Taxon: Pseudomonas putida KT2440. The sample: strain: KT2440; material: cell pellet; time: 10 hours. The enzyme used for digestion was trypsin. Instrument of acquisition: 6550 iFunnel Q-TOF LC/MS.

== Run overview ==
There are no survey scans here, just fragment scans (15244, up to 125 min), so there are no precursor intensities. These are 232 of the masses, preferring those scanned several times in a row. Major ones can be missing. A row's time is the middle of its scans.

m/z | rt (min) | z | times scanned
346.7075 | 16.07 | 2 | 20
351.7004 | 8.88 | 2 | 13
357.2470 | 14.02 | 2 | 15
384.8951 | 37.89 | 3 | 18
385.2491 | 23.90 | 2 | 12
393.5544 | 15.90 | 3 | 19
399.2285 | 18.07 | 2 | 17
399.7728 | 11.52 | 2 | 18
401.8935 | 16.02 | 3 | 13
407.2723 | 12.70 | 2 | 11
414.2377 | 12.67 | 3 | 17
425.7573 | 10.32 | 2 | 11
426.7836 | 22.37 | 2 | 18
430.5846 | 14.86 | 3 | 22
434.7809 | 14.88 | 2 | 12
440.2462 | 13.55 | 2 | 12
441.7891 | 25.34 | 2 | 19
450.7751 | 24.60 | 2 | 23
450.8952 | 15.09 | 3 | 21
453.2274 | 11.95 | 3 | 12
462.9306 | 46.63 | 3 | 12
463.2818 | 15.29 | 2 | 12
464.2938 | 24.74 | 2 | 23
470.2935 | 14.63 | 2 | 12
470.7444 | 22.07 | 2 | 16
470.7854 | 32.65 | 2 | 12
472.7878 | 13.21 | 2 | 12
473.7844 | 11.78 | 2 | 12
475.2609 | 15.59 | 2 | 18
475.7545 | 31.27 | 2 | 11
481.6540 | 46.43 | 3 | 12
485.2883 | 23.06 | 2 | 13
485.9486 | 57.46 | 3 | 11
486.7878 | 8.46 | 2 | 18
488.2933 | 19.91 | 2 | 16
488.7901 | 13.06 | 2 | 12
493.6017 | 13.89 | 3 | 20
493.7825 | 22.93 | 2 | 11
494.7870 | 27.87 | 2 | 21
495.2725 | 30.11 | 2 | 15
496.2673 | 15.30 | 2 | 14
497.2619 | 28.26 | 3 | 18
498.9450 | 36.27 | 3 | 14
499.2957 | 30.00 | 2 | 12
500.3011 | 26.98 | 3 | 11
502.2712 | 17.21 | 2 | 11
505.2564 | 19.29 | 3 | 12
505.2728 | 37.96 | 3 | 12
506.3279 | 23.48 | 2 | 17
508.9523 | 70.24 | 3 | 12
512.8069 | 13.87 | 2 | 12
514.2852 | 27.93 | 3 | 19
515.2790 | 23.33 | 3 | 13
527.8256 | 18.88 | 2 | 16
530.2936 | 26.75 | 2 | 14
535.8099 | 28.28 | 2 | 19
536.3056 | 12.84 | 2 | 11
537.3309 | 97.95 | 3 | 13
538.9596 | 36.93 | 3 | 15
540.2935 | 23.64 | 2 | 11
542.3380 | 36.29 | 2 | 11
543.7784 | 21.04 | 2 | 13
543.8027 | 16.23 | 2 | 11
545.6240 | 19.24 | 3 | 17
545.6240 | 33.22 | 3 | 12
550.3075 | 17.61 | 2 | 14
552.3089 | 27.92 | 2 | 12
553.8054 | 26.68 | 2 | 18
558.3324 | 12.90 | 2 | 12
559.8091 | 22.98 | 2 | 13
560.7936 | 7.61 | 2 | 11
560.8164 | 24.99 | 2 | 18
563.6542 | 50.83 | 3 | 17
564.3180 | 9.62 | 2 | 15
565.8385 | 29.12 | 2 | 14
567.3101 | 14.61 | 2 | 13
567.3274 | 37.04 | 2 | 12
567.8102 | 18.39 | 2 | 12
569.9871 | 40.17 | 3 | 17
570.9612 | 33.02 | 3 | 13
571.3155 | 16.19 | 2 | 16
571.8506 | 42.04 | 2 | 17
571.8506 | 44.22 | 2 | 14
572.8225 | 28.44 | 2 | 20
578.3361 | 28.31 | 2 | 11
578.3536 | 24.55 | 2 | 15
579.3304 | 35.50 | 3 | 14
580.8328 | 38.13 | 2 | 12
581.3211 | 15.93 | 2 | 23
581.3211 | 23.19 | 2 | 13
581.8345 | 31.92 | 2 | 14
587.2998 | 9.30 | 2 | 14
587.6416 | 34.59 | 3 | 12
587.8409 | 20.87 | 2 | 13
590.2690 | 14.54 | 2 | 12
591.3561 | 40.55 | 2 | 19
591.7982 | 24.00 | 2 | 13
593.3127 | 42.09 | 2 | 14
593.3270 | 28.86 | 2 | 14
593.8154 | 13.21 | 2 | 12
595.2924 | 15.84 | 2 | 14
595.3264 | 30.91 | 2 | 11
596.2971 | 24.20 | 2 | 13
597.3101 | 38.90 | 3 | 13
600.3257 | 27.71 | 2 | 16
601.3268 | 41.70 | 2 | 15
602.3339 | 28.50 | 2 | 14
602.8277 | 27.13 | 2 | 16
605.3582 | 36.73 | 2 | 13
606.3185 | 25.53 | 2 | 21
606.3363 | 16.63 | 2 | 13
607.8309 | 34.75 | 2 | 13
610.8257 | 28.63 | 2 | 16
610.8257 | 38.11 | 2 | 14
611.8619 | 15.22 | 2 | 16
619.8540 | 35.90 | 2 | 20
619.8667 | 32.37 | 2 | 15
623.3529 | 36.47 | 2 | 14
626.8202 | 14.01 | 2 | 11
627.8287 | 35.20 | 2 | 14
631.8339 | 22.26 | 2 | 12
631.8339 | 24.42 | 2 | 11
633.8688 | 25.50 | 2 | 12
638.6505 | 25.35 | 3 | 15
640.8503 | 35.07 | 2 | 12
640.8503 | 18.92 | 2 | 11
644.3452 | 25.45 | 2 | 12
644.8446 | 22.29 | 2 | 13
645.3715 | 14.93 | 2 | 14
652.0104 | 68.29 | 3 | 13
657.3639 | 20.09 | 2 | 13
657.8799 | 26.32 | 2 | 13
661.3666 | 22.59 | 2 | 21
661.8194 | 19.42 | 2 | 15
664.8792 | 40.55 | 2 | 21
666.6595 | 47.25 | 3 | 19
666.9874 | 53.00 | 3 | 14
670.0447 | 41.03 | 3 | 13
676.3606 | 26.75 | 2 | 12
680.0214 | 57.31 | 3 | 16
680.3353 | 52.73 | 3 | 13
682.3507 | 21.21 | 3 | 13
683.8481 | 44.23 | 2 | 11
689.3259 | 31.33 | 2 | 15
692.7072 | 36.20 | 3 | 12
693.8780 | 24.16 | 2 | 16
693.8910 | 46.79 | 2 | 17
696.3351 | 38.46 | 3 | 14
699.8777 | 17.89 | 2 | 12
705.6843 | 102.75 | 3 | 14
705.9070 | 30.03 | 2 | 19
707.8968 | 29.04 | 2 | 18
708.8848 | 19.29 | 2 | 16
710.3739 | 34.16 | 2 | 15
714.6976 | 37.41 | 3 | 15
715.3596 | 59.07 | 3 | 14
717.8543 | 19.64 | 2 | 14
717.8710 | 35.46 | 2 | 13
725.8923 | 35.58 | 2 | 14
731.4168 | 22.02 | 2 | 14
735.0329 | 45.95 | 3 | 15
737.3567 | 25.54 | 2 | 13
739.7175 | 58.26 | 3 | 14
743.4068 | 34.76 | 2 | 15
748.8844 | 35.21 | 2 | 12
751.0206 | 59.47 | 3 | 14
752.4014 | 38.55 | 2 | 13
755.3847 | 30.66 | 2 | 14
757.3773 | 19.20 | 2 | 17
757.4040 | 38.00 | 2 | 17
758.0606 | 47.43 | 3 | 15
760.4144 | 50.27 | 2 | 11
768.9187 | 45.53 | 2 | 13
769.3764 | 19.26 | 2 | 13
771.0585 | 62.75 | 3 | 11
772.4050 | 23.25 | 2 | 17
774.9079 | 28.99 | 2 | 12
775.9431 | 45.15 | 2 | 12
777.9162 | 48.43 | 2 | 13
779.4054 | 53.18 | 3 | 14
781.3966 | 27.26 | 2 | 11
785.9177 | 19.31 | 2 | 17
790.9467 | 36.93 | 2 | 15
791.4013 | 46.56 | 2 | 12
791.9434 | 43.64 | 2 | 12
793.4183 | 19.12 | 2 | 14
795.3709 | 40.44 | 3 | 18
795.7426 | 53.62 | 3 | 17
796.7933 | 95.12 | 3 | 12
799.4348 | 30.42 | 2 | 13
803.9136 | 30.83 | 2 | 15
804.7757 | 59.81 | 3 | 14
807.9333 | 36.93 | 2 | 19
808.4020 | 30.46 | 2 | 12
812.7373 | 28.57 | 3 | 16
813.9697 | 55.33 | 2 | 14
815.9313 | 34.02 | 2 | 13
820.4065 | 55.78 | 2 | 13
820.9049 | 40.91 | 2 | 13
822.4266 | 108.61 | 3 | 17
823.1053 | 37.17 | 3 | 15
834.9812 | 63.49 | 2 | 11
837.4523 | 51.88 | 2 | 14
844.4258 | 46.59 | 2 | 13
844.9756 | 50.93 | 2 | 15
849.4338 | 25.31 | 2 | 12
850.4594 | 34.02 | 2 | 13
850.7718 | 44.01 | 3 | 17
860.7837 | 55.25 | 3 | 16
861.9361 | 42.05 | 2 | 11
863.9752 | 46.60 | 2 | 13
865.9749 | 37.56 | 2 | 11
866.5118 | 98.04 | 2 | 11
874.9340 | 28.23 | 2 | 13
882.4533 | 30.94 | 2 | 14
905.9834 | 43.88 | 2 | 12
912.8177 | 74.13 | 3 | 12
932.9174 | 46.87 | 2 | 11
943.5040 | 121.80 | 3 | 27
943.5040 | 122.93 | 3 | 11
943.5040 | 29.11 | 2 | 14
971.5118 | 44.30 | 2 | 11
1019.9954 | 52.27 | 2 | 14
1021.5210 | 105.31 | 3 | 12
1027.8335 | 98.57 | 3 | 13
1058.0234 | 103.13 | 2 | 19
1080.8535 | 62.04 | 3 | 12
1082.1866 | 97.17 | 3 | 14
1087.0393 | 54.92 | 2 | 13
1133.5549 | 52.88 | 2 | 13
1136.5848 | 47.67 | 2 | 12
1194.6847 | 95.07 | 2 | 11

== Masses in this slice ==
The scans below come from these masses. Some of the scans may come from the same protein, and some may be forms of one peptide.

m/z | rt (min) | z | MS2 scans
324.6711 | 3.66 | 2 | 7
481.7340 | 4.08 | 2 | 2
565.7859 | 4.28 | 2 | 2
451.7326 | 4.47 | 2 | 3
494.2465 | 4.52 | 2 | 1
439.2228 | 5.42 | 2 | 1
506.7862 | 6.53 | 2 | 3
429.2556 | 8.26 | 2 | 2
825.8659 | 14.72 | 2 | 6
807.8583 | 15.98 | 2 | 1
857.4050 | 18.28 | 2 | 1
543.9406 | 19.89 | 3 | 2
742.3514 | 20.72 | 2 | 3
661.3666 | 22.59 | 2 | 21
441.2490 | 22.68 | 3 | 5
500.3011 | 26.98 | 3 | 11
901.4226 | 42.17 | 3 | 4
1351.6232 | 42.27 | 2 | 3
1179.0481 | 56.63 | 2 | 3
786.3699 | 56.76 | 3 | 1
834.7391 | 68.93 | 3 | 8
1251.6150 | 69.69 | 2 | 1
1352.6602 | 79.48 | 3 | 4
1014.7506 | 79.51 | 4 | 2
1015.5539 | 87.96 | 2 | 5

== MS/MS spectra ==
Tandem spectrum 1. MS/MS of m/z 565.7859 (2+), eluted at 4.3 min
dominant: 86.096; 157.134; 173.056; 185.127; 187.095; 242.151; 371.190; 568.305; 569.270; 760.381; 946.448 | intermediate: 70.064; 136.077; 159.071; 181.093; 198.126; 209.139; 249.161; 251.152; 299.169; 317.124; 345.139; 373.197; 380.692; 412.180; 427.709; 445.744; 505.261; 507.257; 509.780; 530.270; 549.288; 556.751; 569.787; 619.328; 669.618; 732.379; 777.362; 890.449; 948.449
Leading candidate: ALGEPQSETAK
Confidence: probable, 90%
Identified fragments:
- 760.381: y7
- 380.692: y7^2
- 946.448: y9
- 530.270: y10^2
- 185.127: b2
- 242.151: b3
- 371.190: b4
- 157.134: a2
- 345.139: int(QSE)
- 412.180: int(GEPQ)
- 70.064: imm P
- 86.096: imm L/I

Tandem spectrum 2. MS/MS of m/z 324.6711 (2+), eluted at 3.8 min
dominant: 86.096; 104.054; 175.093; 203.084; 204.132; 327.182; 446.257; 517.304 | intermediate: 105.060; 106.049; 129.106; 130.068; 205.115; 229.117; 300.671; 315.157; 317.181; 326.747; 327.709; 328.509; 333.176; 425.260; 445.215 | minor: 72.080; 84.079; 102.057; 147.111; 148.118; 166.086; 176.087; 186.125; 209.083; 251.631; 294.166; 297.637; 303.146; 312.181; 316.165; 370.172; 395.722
Leading candidate: no peptide assigned

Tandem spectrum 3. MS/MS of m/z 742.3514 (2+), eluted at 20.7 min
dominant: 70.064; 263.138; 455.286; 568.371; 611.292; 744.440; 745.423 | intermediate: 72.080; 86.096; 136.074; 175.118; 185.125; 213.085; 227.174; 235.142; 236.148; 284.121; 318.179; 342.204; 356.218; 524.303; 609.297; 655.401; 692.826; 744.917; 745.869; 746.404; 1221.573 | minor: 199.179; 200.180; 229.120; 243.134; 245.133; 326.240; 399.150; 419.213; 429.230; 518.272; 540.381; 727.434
Leading candidate: VYPDADTLTEFGR
Confidence: probable, 90%
Identified fragments:
- 175.118: y1
- 609.297: y5
- 1221.573: y11
- 611.292: y11^2
- 692.826: y12^2
- 263.138: b2
- 235.142: a2
- 284.121: int(PDA)
- 399.150: int(PDAD)
- 70.064: imm P
- 72.080: imm V
- 86.096: imm L/I
- 136.074: imm Y
- 236.148: a2 iso1

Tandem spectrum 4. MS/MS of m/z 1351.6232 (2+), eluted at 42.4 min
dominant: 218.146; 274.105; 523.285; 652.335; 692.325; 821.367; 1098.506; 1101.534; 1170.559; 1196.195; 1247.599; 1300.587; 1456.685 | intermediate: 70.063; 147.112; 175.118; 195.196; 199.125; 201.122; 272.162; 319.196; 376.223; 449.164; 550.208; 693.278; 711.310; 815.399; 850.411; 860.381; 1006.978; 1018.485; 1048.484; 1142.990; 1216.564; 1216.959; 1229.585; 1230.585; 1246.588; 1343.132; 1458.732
Leading candidate: SIAFEGSEGPATVGVMAPGEYEFGTAK
Confidence: likely, 80%
Also possible: SIAFSGEEGPATVGVMAPGEYEFGTAK [unlikely, 10%]
Identified fragments, taking the likeliest candidate:
- 147.112: y1
- 218.146: y2
- 319.196: y3
- 376.223: y4
- 523.285: y5
- 652.335: y6
- 815.399: y7
- 1098.506: y10
- 1300.587: y12
- 1456.685: y14
- 201.122: b2
- 272.162: b3
- 692.325: b7
- 821.367: b8
- 1246.588: b13
- 860.381: b9-H2O
- 1343.132: prec-NH3^2
- 274.105: int(EGS)
- 70.063: imm P

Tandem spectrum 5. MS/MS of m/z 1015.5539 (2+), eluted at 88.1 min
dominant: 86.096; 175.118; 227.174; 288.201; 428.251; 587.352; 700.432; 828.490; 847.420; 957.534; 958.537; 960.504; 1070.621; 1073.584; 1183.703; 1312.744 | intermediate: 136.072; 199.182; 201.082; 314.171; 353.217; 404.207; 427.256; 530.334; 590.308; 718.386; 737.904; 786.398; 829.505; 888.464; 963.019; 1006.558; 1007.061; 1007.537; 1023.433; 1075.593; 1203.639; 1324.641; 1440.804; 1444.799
Leading candidate: LLAEYQEILEQIGELIR
Confidence: confident, 99%
Identified fragments:
- 175.118: y1
- 288.201: y2
- 530.334: y4
- 587.352: y5
- 700.432: y6
- 828.490: y7
- 957.534: y8
- 1070.621: y9
- 1183.703: y10
- 1312.744: y11
- 1440.804: y12
- 227.174: b2
- 427.256: b4
- 590.308: b5
- 718.386: b6
- 847.420: b7
- 960.504: b8
- 1073.584: b9
- 199.182: a2
- 1006.558: prec-H2O^2
- 1007.061: prec-NH3^2
- 314.171: int(LAE)
- 86.096: imm L/I
- 958.537: y8 iso1

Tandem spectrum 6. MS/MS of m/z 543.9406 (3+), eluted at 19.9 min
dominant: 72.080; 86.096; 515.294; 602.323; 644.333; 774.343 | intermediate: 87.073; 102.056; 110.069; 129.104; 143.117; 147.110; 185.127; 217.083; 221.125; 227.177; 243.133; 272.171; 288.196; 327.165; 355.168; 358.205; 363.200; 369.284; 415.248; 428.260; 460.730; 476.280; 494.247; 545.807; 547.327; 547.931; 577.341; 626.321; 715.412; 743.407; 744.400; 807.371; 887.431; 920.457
Leading candidate: AHSVTDYLVESGVPR
Confidence: probable, 90%
Identified fragments:
- 272.171: y2
- 428.260: y4
- 515.294: y5
- 644.333: y6
- 743.407: y7
- 774.343: b7
- 887.431: b8
- 626.321: y6-H2O
- 363.200: y7-H2O^2
- 217.083: int(TD)
- 72.080: imm V
- 86.096: imm L/I
- 102.056: imm E
- 110.069: imm H

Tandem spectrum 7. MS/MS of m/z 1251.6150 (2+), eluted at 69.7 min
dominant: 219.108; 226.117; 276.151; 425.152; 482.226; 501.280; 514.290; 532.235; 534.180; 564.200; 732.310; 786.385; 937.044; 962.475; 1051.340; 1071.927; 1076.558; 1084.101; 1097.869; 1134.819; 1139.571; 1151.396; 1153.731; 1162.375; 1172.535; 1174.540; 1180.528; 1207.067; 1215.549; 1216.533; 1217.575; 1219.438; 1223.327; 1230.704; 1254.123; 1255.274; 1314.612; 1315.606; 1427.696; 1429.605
Leading candidate: VMSMVDSVLLLVDAQDGPMPQTR
Confidence: probable, 90%
Identified fragments:
- 501.280: y4
- 786.385: y7
- 1215.549: y11
- 1314.612: y12
- 1427.696: y13
- 962.475: b9
- 732.310: b7-H2O
- 1315.606: y12 iso1

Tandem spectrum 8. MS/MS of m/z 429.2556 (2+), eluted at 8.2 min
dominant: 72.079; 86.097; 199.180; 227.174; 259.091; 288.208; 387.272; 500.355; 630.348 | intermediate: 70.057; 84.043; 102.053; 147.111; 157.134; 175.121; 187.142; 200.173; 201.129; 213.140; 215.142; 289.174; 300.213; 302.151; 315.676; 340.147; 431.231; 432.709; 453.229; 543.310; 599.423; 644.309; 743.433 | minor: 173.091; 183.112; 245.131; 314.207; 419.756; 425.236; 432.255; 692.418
Leading candidate: EEVIVIR
Confidence: probable, 95%
Identified fragments:
- 175.121: y1
- 288.208: y2
- 387.272: y3
- 500.355: y4
- 599.423: y5
- 300.213: y5^2
- 259.091: b2
- 340.147: b3-H2O
- 453.229: b4-H2O
- 102.053: a1
- 72.079: imm V
- 84.043: imm E-H2O
- 86.097: imm L/I

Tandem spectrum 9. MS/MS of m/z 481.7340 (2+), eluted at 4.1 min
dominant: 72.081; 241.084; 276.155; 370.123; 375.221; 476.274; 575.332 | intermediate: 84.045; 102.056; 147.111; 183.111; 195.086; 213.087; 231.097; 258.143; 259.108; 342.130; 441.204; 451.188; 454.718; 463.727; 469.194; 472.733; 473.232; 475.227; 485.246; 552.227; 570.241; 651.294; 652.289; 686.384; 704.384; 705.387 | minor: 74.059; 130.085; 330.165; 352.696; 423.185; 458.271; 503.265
Leading candidate: EEEVTVEK
Confidence: confident, 99%
Identified fragments:
- 147.111: y1
- 276.155: y2
- 375.221: y3
- 476.274: y4
- 575.332: y5
- 704.384: y6
- 352.696: y6^2
- 130.085: y1-NH3
- 258.143: y2-H2O
- 686.384: y6-H2O
- 241.084: b2-H2O
- 370.123: b3-H2O
- 469.194: b4-H2O
- 570.241: b5-H2O
- 102.056: a1
- 231.097: a2
- 472.733: prec-H2O^2
- 473.232: prec-NH3^2
- 330.165: int(EVT)
- 72.081: imm V
- 74.059: imm T
- 84.045: imm E-H2O

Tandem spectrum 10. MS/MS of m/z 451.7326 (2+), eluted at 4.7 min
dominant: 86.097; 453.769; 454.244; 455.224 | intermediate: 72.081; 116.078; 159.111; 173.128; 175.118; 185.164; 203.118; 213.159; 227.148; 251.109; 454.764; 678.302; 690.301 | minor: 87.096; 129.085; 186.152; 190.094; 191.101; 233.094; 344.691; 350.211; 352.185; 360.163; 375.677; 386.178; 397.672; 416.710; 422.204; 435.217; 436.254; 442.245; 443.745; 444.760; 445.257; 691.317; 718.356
Leading candidate: unassigned

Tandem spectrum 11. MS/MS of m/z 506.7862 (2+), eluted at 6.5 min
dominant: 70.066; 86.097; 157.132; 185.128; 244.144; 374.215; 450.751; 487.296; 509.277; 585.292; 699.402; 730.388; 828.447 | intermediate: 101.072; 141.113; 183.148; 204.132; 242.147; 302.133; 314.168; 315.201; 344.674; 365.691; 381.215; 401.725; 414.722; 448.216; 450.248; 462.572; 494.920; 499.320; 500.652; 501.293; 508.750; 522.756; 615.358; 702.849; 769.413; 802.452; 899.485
Leading candidate: LAEAEALAPK
Confidence: possible, 50%
Also possible: LAEAEAIAPK [possible, 50%]
Identified fragments, taking the likeliest candidate:
- 315.201: y3
- 499.320: y5
- 699.402: y7
- 828.447: y8
- 414.722: y8^2
- 899.485: y9
- 450.248: y9^2
- 185.128: b2
- 314.168: b3
- 585.292: b6
- 769.413: b8
- 157.132: a2
- 70.066: imm P
- 86.097: imm L/I

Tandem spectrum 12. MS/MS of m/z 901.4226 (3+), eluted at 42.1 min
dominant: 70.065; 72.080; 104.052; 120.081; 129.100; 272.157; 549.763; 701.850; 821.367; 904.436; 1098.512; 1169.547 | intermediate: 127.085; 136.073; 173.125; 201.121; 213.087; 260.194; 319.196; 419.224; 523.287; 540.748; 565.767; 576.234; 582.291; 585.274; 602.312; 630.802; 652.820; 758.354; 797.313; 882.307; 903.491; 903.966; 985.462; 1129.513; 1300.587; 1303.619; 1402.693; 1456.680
Leading candidate: SIAFEGSEGPATVGVMAPGEYEFGTAK
Confidence: probable, 85%
Also possible: other [unlikely, 15%]
Identified fragments:
- 319.196: y3
- 523.287: y5
- 1098.512: y10
- 549.763: y10^2
- 1169.547: y11
- 585.274: y11^2
- 1300.587: y12
- 1456.680: y14
- 201.121: b2
- 272.157: b3
- 419.224: b4
- 821.367: b8
- 1303.619: b14
- 1402.693: b15
- 540.748: y10-H2O^2
- 904.436: y18-NH3^2
- 1129.513: b12-H2O
- 173.125: a2
- 70.065: imm P
- 72.080: imm V
- 104.052: imm M
- 120.081: imm F
- 136.073: imm Y

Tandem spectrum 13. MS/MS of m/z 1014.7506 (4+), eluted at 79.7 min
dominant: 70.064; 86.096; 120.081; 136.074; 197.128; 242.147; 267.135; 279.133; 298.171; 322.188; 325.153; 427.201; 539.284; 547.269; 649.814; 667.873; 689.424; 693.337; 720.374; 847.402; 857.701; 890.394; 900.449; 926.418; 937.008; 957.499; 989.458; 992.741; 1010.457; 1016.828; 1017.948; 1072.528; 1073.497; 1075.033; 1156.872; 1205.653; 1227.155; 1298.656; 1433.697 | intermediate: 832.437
Leading candidate: VLTVDLHADQIQGFFDIPVDNIYGSPVLVDDIEDQR
Confidence: possible, 60%
Also possible: other [possible, 40%]
Identified fragments:
- 890.394: y7
- 989.458: y8
- 1298.656: y11
- 693.337: y12^2
- 1072.528: y19^2
- 1205.653: b11
- 900.449: b16^2
- 322.188: int(LHA)
- 539.284: int(PVDNI)
- 70.064: imm P
- 86.096: imm L/I
- 120.081: imm F
- 136.074: imm Y

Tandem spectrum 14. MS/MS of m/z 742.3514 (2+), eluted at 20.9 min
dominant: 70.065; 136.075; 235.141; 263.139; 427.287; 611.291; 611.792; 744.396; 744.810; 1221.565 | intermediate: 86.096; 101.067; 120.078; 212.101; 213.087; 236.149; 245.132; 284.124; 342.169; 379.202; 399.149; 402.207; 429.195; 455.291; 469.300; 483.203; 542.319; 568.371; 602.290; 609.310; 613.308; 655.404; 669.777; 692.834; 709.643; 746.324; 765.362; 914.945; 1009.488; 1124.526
Same precursor as scan 3 and at about the same time. Recurring here: scan 3's b2, y5, y11, y11^2 and y12^2.
Leading candidate: VYPDADTLTEFGR
Confidence: confident, 99%
Identified fragments:
- 379.202: y3
- 609.310: y5
- 1009.488: y9
- 1124.526: y10
- 1221.565: y11
- 611.291: y11^2
- 692.834: y12^2
- 263.139: b2
- 602.290: y11-H2O^2
- 245.132: b2-H2O
- 235.141: a2
- 213.087: int(PD)
- 284.124: int(PDA)
- 399.149: int(PDAD)
- 70.065: imm P
- 86.096: imm L/I
- 120.078: imm F
- 136.075: imm Y
- 611.792: y11^2 iso1

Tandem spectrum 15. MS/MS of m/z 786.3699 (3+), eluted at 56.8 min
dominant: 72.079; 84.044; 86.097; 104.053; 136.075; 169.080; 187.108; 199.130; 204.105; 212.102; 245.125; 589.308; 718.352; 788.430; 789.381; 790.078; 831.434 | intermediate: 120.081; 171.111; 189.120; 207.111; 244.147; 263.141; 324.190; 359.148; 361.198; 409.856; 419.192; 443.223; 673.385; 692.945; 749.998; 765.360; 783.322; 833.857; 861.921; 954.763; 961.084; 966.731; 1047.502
Leading candidate: EGYLGPFPAYSQSEIEDIWR
Confidence: probable, 90%
Identified fragments:
- 361.198: y2
- 589.308: y4
- 718.352: y5
- 831.434: y6
- 1047.502: y8
- 419.192: int(PAYS)
- 84.044: imm E-H2O
- 86.097: imm L/I
- 120.081: imm F
- 136.075: imm Y

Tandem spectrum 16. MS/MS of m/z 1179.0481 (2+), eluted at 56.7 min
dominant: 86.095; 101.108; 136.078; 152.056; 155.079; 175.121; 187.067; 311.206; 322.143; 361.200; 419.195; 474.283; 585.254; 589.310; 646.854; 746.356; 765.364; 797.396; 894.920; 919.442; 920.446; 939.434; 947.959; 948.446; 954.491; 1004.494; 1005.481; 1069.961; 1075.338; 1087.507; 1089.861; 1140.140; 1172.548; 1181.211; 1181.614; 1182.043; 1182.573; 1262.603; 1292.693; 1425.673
Leading candidate: EGYLGPFPAYSQSEIEDIWR
Confidence: confident, 99%
Identified fragments:
- 175.121: y1
- 361.200: y2
- 474.283: y3
- 589.310: y4
- 1262.603: y10
- 1425.673: y11
- 797.396: y13^2
- 919.442: y15^2
- 947.959: y16^2
- 1004.494: y17^2
- 939.434: y16-NH3^2
- 746.356: b7-H2O
- 322.143: a3
- 419.195: int(PAYS)
- 86.095: imm L/I
- 136.078: imm Y

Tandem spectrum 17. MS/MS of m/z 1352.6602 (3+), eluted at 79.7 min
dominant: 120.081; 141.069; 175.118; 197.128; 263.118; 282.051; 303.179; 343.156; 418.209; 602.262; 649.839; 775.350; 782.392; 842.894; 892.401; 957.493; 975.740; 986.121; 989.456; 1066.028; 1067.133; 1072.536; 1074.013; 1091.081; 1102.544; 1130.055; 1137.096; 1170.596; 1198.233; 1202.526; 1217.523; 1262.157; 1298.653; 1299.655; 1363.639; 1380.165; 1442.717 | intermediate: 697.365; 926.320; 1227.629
Leading candidate: VLTVDLHADQIQGFFDIPVDNIYGSPVLVDDIEDQR
Confidence: probable, 90%
Identified fragments:
- 175.118: y1
- 303.179: y2
- 418.209: y3
- 775.350: y6
- 989.456: y8
- 1102.544: y9
- 1298.653: y11
- 649.839: y11^2
- 1442.717: y13
- 1072.536: y19^2
- 120.081: imm F
- 1299.655: y11 iso1

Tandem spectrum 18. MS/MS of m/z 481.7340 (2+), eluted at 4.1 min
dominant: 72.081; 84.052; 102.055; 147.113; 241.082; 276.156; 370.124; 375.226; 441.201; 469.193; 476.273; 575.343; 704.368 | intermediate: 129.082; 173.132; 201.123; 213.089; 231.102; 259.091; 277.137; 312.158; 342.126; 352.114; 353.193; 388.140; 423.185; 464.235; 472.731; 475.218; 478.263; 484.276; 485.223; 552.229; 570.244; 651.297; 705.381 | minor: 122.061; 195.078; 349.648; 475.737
Same precursor as scan 9 and at about the same time. Recurring here: that scan's y1, y2, y3, y4 and y5.
Leading candidate: EEEVTVEK
Confidence: confident, 99%
Identified fragments:
- 147.113: y1
- 276.156: y2
- 375.226: y3
- 476.273: y4
- 575.343: y5
- 259.091: b2
- 388.140: b3
- 241.082: b2-H2O
- 370.124: b3-H2O
- 469.193: b4-H2O
- 570.244: b5-H2O
- 102.055: a1
- 231.102: a2
- 472.731: prec-H2O^2
- 201.123: int(VT)
- 72.081: imm V

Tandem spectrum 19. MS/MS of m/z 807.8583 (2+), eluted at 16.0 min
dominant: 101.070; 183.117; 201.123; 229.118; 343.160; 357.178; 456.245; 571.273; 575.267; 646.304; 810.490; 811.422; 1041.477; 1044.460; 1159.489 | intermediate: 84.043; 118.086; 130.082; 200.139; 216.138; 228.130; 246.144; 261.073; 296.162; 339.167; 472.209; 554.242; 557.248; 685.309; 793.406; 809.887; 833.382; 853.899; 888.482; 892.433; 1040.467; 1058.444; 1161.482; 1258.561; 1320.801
Leading candidate: DLQVDPDWAPDESK
Confidence: probable, 90%
Identified fragments:
- 575.267: y5
- 646.304: y6
- 1044.460: y9
- 1159.489: y10
- 1258.561: y11
- 229.118: b2
- 357.178: b3
- 456.245: b4
- 571.273: b5
- 1040.467: b9
- 339.167: b3-H2O
- 554.242: b5-NH3
- 201.123: a2
- 343.160: int(QVD)
- 84.043: imm E-H2O
- 101.070: imm Q
- 1041.477: b9 iso1

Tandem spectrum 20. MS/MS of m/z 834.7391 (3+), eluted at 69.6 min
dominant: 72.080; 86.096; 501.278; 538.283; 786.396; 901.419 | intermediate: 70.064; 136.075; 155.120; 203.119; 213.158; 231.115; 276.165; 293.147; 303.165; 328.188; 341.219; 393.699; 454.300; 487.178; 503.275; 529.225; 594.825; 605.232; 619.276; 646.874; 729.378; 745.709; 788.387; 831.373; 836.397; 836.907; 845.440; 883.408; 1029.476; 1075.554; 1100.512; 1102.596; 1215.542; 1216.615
The same neutral mass as scan 7, in a different charge state and at about the same time. Shared peaks include scan 7's y4, y7 and y11.
Leading candidate: VMSMVDSVLLLVDAQDGPMPQTR
Confidence: probable, 90%
Identified fragments:
- 276.165: y2
- 501.278: y4
- 729.378: y6
- 786.396: y7
- 393.699: y7^2
- 901.419: y8
- 1029.476: y9
- 1100.512: y10
- 1215.542: y11
- 231.115: b2
- 1075.554: b10
- 883.408: y8-H2O
- 831.373: b8-H2O
- 203.119: a2
- 213.158: int(VL)
- 328.188: int(LVD)
- 70.064: imm P
- 72.080: imm V
- 86.096: imm L/I

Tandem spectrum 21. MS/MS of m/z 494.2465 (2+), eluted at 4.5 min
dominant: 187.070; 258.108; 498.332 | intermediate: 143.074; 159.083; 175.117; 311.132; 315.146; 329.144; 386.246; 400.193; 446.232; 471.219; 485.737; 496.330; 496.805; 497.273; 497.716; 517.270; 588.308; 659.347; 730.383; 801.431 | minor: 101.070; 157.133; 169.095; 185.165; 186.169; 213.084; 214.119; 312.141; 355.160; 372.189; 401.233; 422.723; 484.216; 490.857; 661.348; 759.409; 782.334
Leading candidate: DAAAAAAEAAR
Confidence: probable, 90%
Identified fragments:
- 175.117: y1
- 446.232: y4
- 517.270: y5
- 588.308: y6
- 659.347: y7
- 730.383: y8
- 801.431: y9
- 187.070: b2
- 258.108: b3
- 329.144: b4
- 471.219: b6
- 311.132: b4-H2O
- 485.737: prec-NH3^2
- 214.119: int(AAA)

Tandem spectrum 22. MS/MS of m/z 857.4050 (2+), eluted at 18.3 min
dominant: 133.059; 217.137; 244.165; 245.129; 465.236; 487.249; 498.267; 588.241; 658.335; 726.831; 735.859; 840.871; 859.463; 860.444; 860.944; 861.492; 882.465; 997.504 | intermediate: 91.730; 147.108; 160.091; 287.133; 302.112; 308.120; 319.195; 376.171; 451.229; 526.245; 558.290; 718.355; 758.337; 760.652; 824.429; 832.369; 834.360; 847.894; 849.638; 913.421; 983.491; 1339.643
Leading candidate: MLMNNLDPQVAENPK
Confidence: probable, 90%
Identified fragments:
- 244.165: y2
- 487.249: y4
- 558.290: y5
- 882.465: y8
- 997.504: y9
- 245.129: b2
- 376.171: b3
- 832.369: b7
- 726.831: y13-NH3^2
- 217.137: a2

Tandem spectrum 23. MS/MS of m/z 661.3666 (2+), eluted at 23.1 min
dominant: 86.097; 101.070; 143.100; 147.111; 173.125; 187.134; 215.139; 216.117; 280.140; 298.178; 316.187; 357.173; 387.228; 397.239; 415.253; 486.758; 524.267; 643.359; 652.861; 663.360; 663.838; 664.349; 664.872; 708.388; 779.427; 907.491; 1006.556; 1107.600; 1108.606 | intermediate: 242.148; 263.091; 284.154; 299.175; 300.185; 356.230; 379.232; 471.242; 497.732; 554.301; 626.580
Leading candidate: ITTVQAAIDYVK
Confidence: confident, 99%
Identified fragments:
- 147.111: y1
- 524.267: y4
- 708.388: y6
- 779.427: y7
- 907.491: y8
- 1006.556: y9
- 1107.600: y10
- 554.301: y10^2
- 215.139: b2
- 316.187: b3
- 415.253: b4
- 298.178: b3-H2O
- 397.239: b4-H2O
- 652.861: prec-NH3^2
- 86.097: imm L/I
- 101.070: imm Q
- 1108.606: y10 iso1

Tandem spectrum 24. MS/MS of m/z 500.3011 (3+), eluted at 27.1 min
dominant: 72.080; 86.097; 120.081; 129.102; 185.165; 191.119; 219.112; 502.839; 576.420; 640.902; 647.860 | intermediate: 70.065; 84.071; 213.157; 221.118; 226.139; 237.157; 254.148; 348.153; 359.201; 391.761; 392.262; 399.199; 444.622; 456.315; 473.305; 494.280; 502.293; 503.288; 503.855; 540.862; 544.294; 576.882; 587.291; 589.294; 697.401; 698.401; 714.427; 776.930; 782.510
Leading candidate: AFEAGLKPIVVINK
Confidence: confident, 99%
Identified fragments:
- 473.305: y4
- 237.157: y4^2
- 782.510: y7
- 391.761: y7^2
- 540.862: y10^2
- 640.902: y12^2
- 714.427: y13^2
- 219.112: b2
- 348.153: b3
- 589.294: b6
- 359.201: b7^2
- 129.102: y1-H2O
- 191.119: a2
- 185.165: int(IV-CO)
- 213.157: int(IV)
- 70.065: imm P
- 72.080: imm V
- 86.097: imm L/I
- 120.081: imm F

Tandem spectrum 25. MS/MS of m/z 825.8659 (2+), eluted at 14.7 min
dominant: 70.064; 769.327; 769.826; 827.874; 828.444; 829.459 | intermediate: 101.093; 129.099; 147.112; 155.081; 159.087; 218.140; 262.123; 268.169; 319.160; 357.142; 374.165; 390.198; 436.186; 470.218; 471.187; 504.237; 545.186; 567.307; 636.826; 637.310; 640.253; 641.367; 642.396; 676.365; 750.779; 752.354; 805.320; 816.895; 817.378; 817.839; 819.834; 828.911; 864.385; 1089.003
Leading candidate: LPGSDNWETFNAGDK
Confidence: confident, 99%
Identified fragments:
- 147.112: y1
- 319.160: y3
- 390.198: y4
- 504.237: y5
- 752.354: y7
- 769.327: y14^2
- 268.169: b3
- 470.218: b5
- 864.385: y8-NH3
- 640.253: y11-NH3^2
- 70.064: imm P
- 769.826: y14^2 iso1

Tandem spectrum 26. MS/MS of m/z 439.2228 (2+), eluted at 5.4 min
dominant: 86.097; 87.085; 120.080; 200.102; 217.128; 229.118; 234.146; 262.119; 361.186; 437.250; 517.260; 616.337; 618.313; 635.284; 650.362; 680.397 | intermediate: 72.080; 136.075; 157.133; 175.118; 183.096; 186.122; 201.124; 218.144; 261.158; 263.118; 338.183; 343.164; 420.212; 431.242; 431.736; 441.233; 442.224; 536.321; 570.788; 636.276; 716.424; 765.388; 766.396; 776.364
Leading candidate: FNVPADSK
Confidence: confident, 99%
Identified fragments:
- 234.146: y2
- 420.212: y4
- 517.260: y5
- 616.337: y6
- 262.119: b2
- 361.186: b3
- 72.080: imm V
- 120.080: imm F
Likely interfering peptide: LDNVVYR [z=2] - y1 175.118, b2 229.118, y2 338.183, b3 343.164, y3 437.250, y4 536.321, y5 650.362, y6 765.388

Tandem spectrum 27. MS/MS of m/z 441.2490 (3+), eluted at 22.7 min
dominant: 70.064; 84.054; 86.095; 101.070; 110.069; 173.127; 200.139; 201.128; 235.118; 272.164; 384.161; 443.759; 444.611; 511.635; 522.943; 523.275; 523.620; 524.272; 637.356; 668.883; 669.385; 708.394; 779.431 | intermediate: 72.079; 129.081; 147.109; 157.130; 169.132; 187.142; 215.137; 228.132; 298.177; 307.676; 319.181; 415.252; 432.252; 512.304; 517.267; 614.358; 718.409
Same neutral mass as scan 23, in a different charge state and at about the same time. Recurring here: that scan's b2, b4, y4, y6 and y7.
Leading candidate: ITTVQAAIDYVK
Confidence: confident, 99%
Identified fragments:
- 524.272: y4
- 637.356: y5
- 319.181: y5^2
- 708.394: y6
- 779.431: y7
- 215.137: b2
- 415.252: b4
- 298.177: b3-H2O
- 187.142: a2
- 86.095: imm L/I
- 101.070: imm Q

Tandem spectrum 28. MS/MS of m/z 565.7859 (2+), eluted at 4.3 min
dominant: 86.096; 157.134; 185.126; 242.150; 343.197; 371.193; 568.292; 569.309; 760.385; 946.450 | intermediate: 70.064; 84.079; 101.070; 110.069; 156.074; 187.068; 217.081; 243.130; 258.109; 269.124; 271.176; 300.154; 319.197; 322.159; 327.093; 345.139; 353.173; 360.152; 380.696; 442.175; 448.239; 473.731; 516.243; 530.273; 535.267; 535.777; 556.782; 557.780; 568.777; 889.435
The same precursor as scan 1 and at about the same time. Recurring here: that scan's b2, b3, b4, y7, y7^2, y9 and y10^2.
Leading candidate: ALGEPQSETAK
Confidence: confident, 99%
Identified fragments:
- 319.197: y3
- 448.239: y4
- 535.267: y5
- 760.385: y7
- 380.696: y7^2
- 889.435: y8
- 946.450: y9
- 473.731: y9^2
- 530.273: y10^2
- 185.126: b2
- 242.150: b3
- 371.193: b4
- 157.134: a2
- 343.197: a4
- 556.782: prec-H2O^2
- 217.081: int(SE)
- 300.154: int(LGE)
- 345.139: int(QSE)
- 70.064: imm P
- 86.096: imm L/I
- 101.070: imm Q

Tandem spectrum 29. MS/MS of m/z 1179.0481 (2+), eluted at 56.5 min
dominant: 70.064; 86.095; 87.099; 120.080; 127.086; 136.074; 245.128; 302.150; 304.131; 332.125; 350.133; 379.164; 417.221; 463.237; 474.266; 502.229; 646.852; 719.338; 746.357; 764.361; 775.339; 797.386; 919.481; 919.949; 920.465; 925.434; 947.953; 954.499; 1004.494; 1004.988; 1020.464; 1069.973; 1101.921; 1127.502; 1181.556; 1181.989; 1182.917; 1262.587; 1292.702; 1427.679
Same precursor as scan 16 and at about the same time. The peaks in common include scan 16's y10, y13^2, y16^2 and y17^2.
Leading candidate: EGYLGPFPAYSQSEIEDIWR
Confidence: possible, 60%
Also possible: other [possible, 40%]
Identified fragments:
- 1262.587: y10
- 797.386: y13^2
- 947.953: y16^2
- 1004.494: y17^2
- 350.133: b3
- 764.361: b7
- 332.125: b3-H2O
- 502.229: b5-H2O
- 746.357: b7-H2O
- 302.150: int(GPF)
- 379.164: int(YSQ)
- 70.064: imm P
- 86.095: imm L/I
- 120.080: imm F
- 136.074: imm Y
- 1004.988: y17^2 iso1

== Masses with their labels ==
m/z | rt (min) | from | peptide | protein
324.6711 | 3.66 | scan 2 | unknown | -
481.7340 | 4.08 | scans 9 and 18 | EEEVTVEK | acpP
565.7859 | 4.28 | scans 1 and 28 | ALGEPQSETAK | cspD
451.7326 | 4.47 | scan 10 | unknown | -
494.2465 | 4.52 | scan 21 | DAAAAAAEAAR | cspD
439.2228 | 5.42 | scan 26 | FNVPADSK | ppnP
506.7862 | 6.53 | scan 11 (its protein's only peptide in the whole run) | LAEAEALAPK (I or L uncertain) | DUF2934 domain-containing protein (Q88FN5) (rests on one peptide)
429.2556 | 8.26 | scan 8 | EEVIVIR | OmpA family protein (Q88NT3)
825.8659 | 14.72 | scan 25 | LPGSDNWETFNAGDK | ppnP
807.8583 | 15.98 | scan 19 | DLQVDPDWAPDESK | syrB
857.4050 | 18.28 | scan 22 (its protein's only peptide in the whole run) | MLMNNLDPQVAENPK | hutU (rests on one peptide)
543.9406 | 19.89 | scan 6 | AHSVTDYLVESGVPR | OmpA family protein (Q88NT3)
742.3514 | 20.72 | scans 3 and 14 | VYPDADTLTEFGR | syrB
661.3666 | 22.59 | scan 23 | ITTVQAAIDYVK | acpP
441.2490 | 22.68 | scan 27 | ITTVQAAIDYVK | acpP
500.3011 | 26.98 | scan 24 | AFEAGLKPIVVINK | typA
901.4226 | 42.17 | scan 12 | SIAFEGSEGPATVGVMAPGEYEFGTAK | -
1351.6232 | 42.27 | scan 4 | SIAFEGSEGPATVGVMAPGEYEFGTAK (uncertain) | -
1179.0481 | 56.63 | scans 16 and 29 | EGYLGPFPAYSQSEIEDIWR | syrB
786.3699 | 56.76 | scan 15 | EGYLGPFPAYSQSEIEDIWR | syrB
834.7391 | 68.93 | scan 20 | VMSMVDSVLLLVDAQDGPMPQTR | typA
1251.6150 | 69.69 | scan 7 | VMSMVDSVLLLVDAQDGPMPQTR | typA
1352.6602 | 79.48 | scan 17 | VLTVDLHADQIQGFFDIPVDNIYGSPVLVDDIEDQR | prs
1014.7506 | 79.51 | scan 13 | VLTVDLHADQIQGFFDIPVDNIYGSPVLVDDIEDQR (uncertain) | prs, if the peptide is right
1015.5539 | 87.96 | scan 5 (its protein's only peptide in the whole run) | LLAEYQEILEQIGELIR | gyrA (rests on one peptide)

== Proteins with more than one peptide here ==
- Scans 1, 21 and 28: 2 peptides of Cold shock-like protein CspD (cspD, Q88FS3). These scans cover residues 66-87 of its 88 residues.
- Scans 3, 14, 15, 16 and 19: 3 peptides of Syringomycin biosynthesis enzyme 2 (syrB, Q88GE1). These scans cover residues 20-39, 202-215 and 262-274 of its 311 residues. Scan 29 may belong here too.
- Scans 6 and 8: 2 peptides of OmpA family protein (PP_1121, Q88NT3). These scans cover residues 116-122 and 180-194 of its 230 residues.
- Scans 7, 20 and 24: 2 peptides of Large ribosomal subunit assembly factor BipA (typA, Q88CY5). These scans cover residues 88-110 and 116-129 of its 606 residues.
- Scans 9, 18, 23 and 27: 2 peptides of Acyl carrier protein (acpP, Q88LL5). These scans cover residues 20-27 and 63-74 of its 78 residues.
- Scans 25 and 26: 2 peptides of Pyrimidine/purine nucleoside phosphorylase (ppnP, Q88F51). These scans cover residues 55-77 of its 94 residues.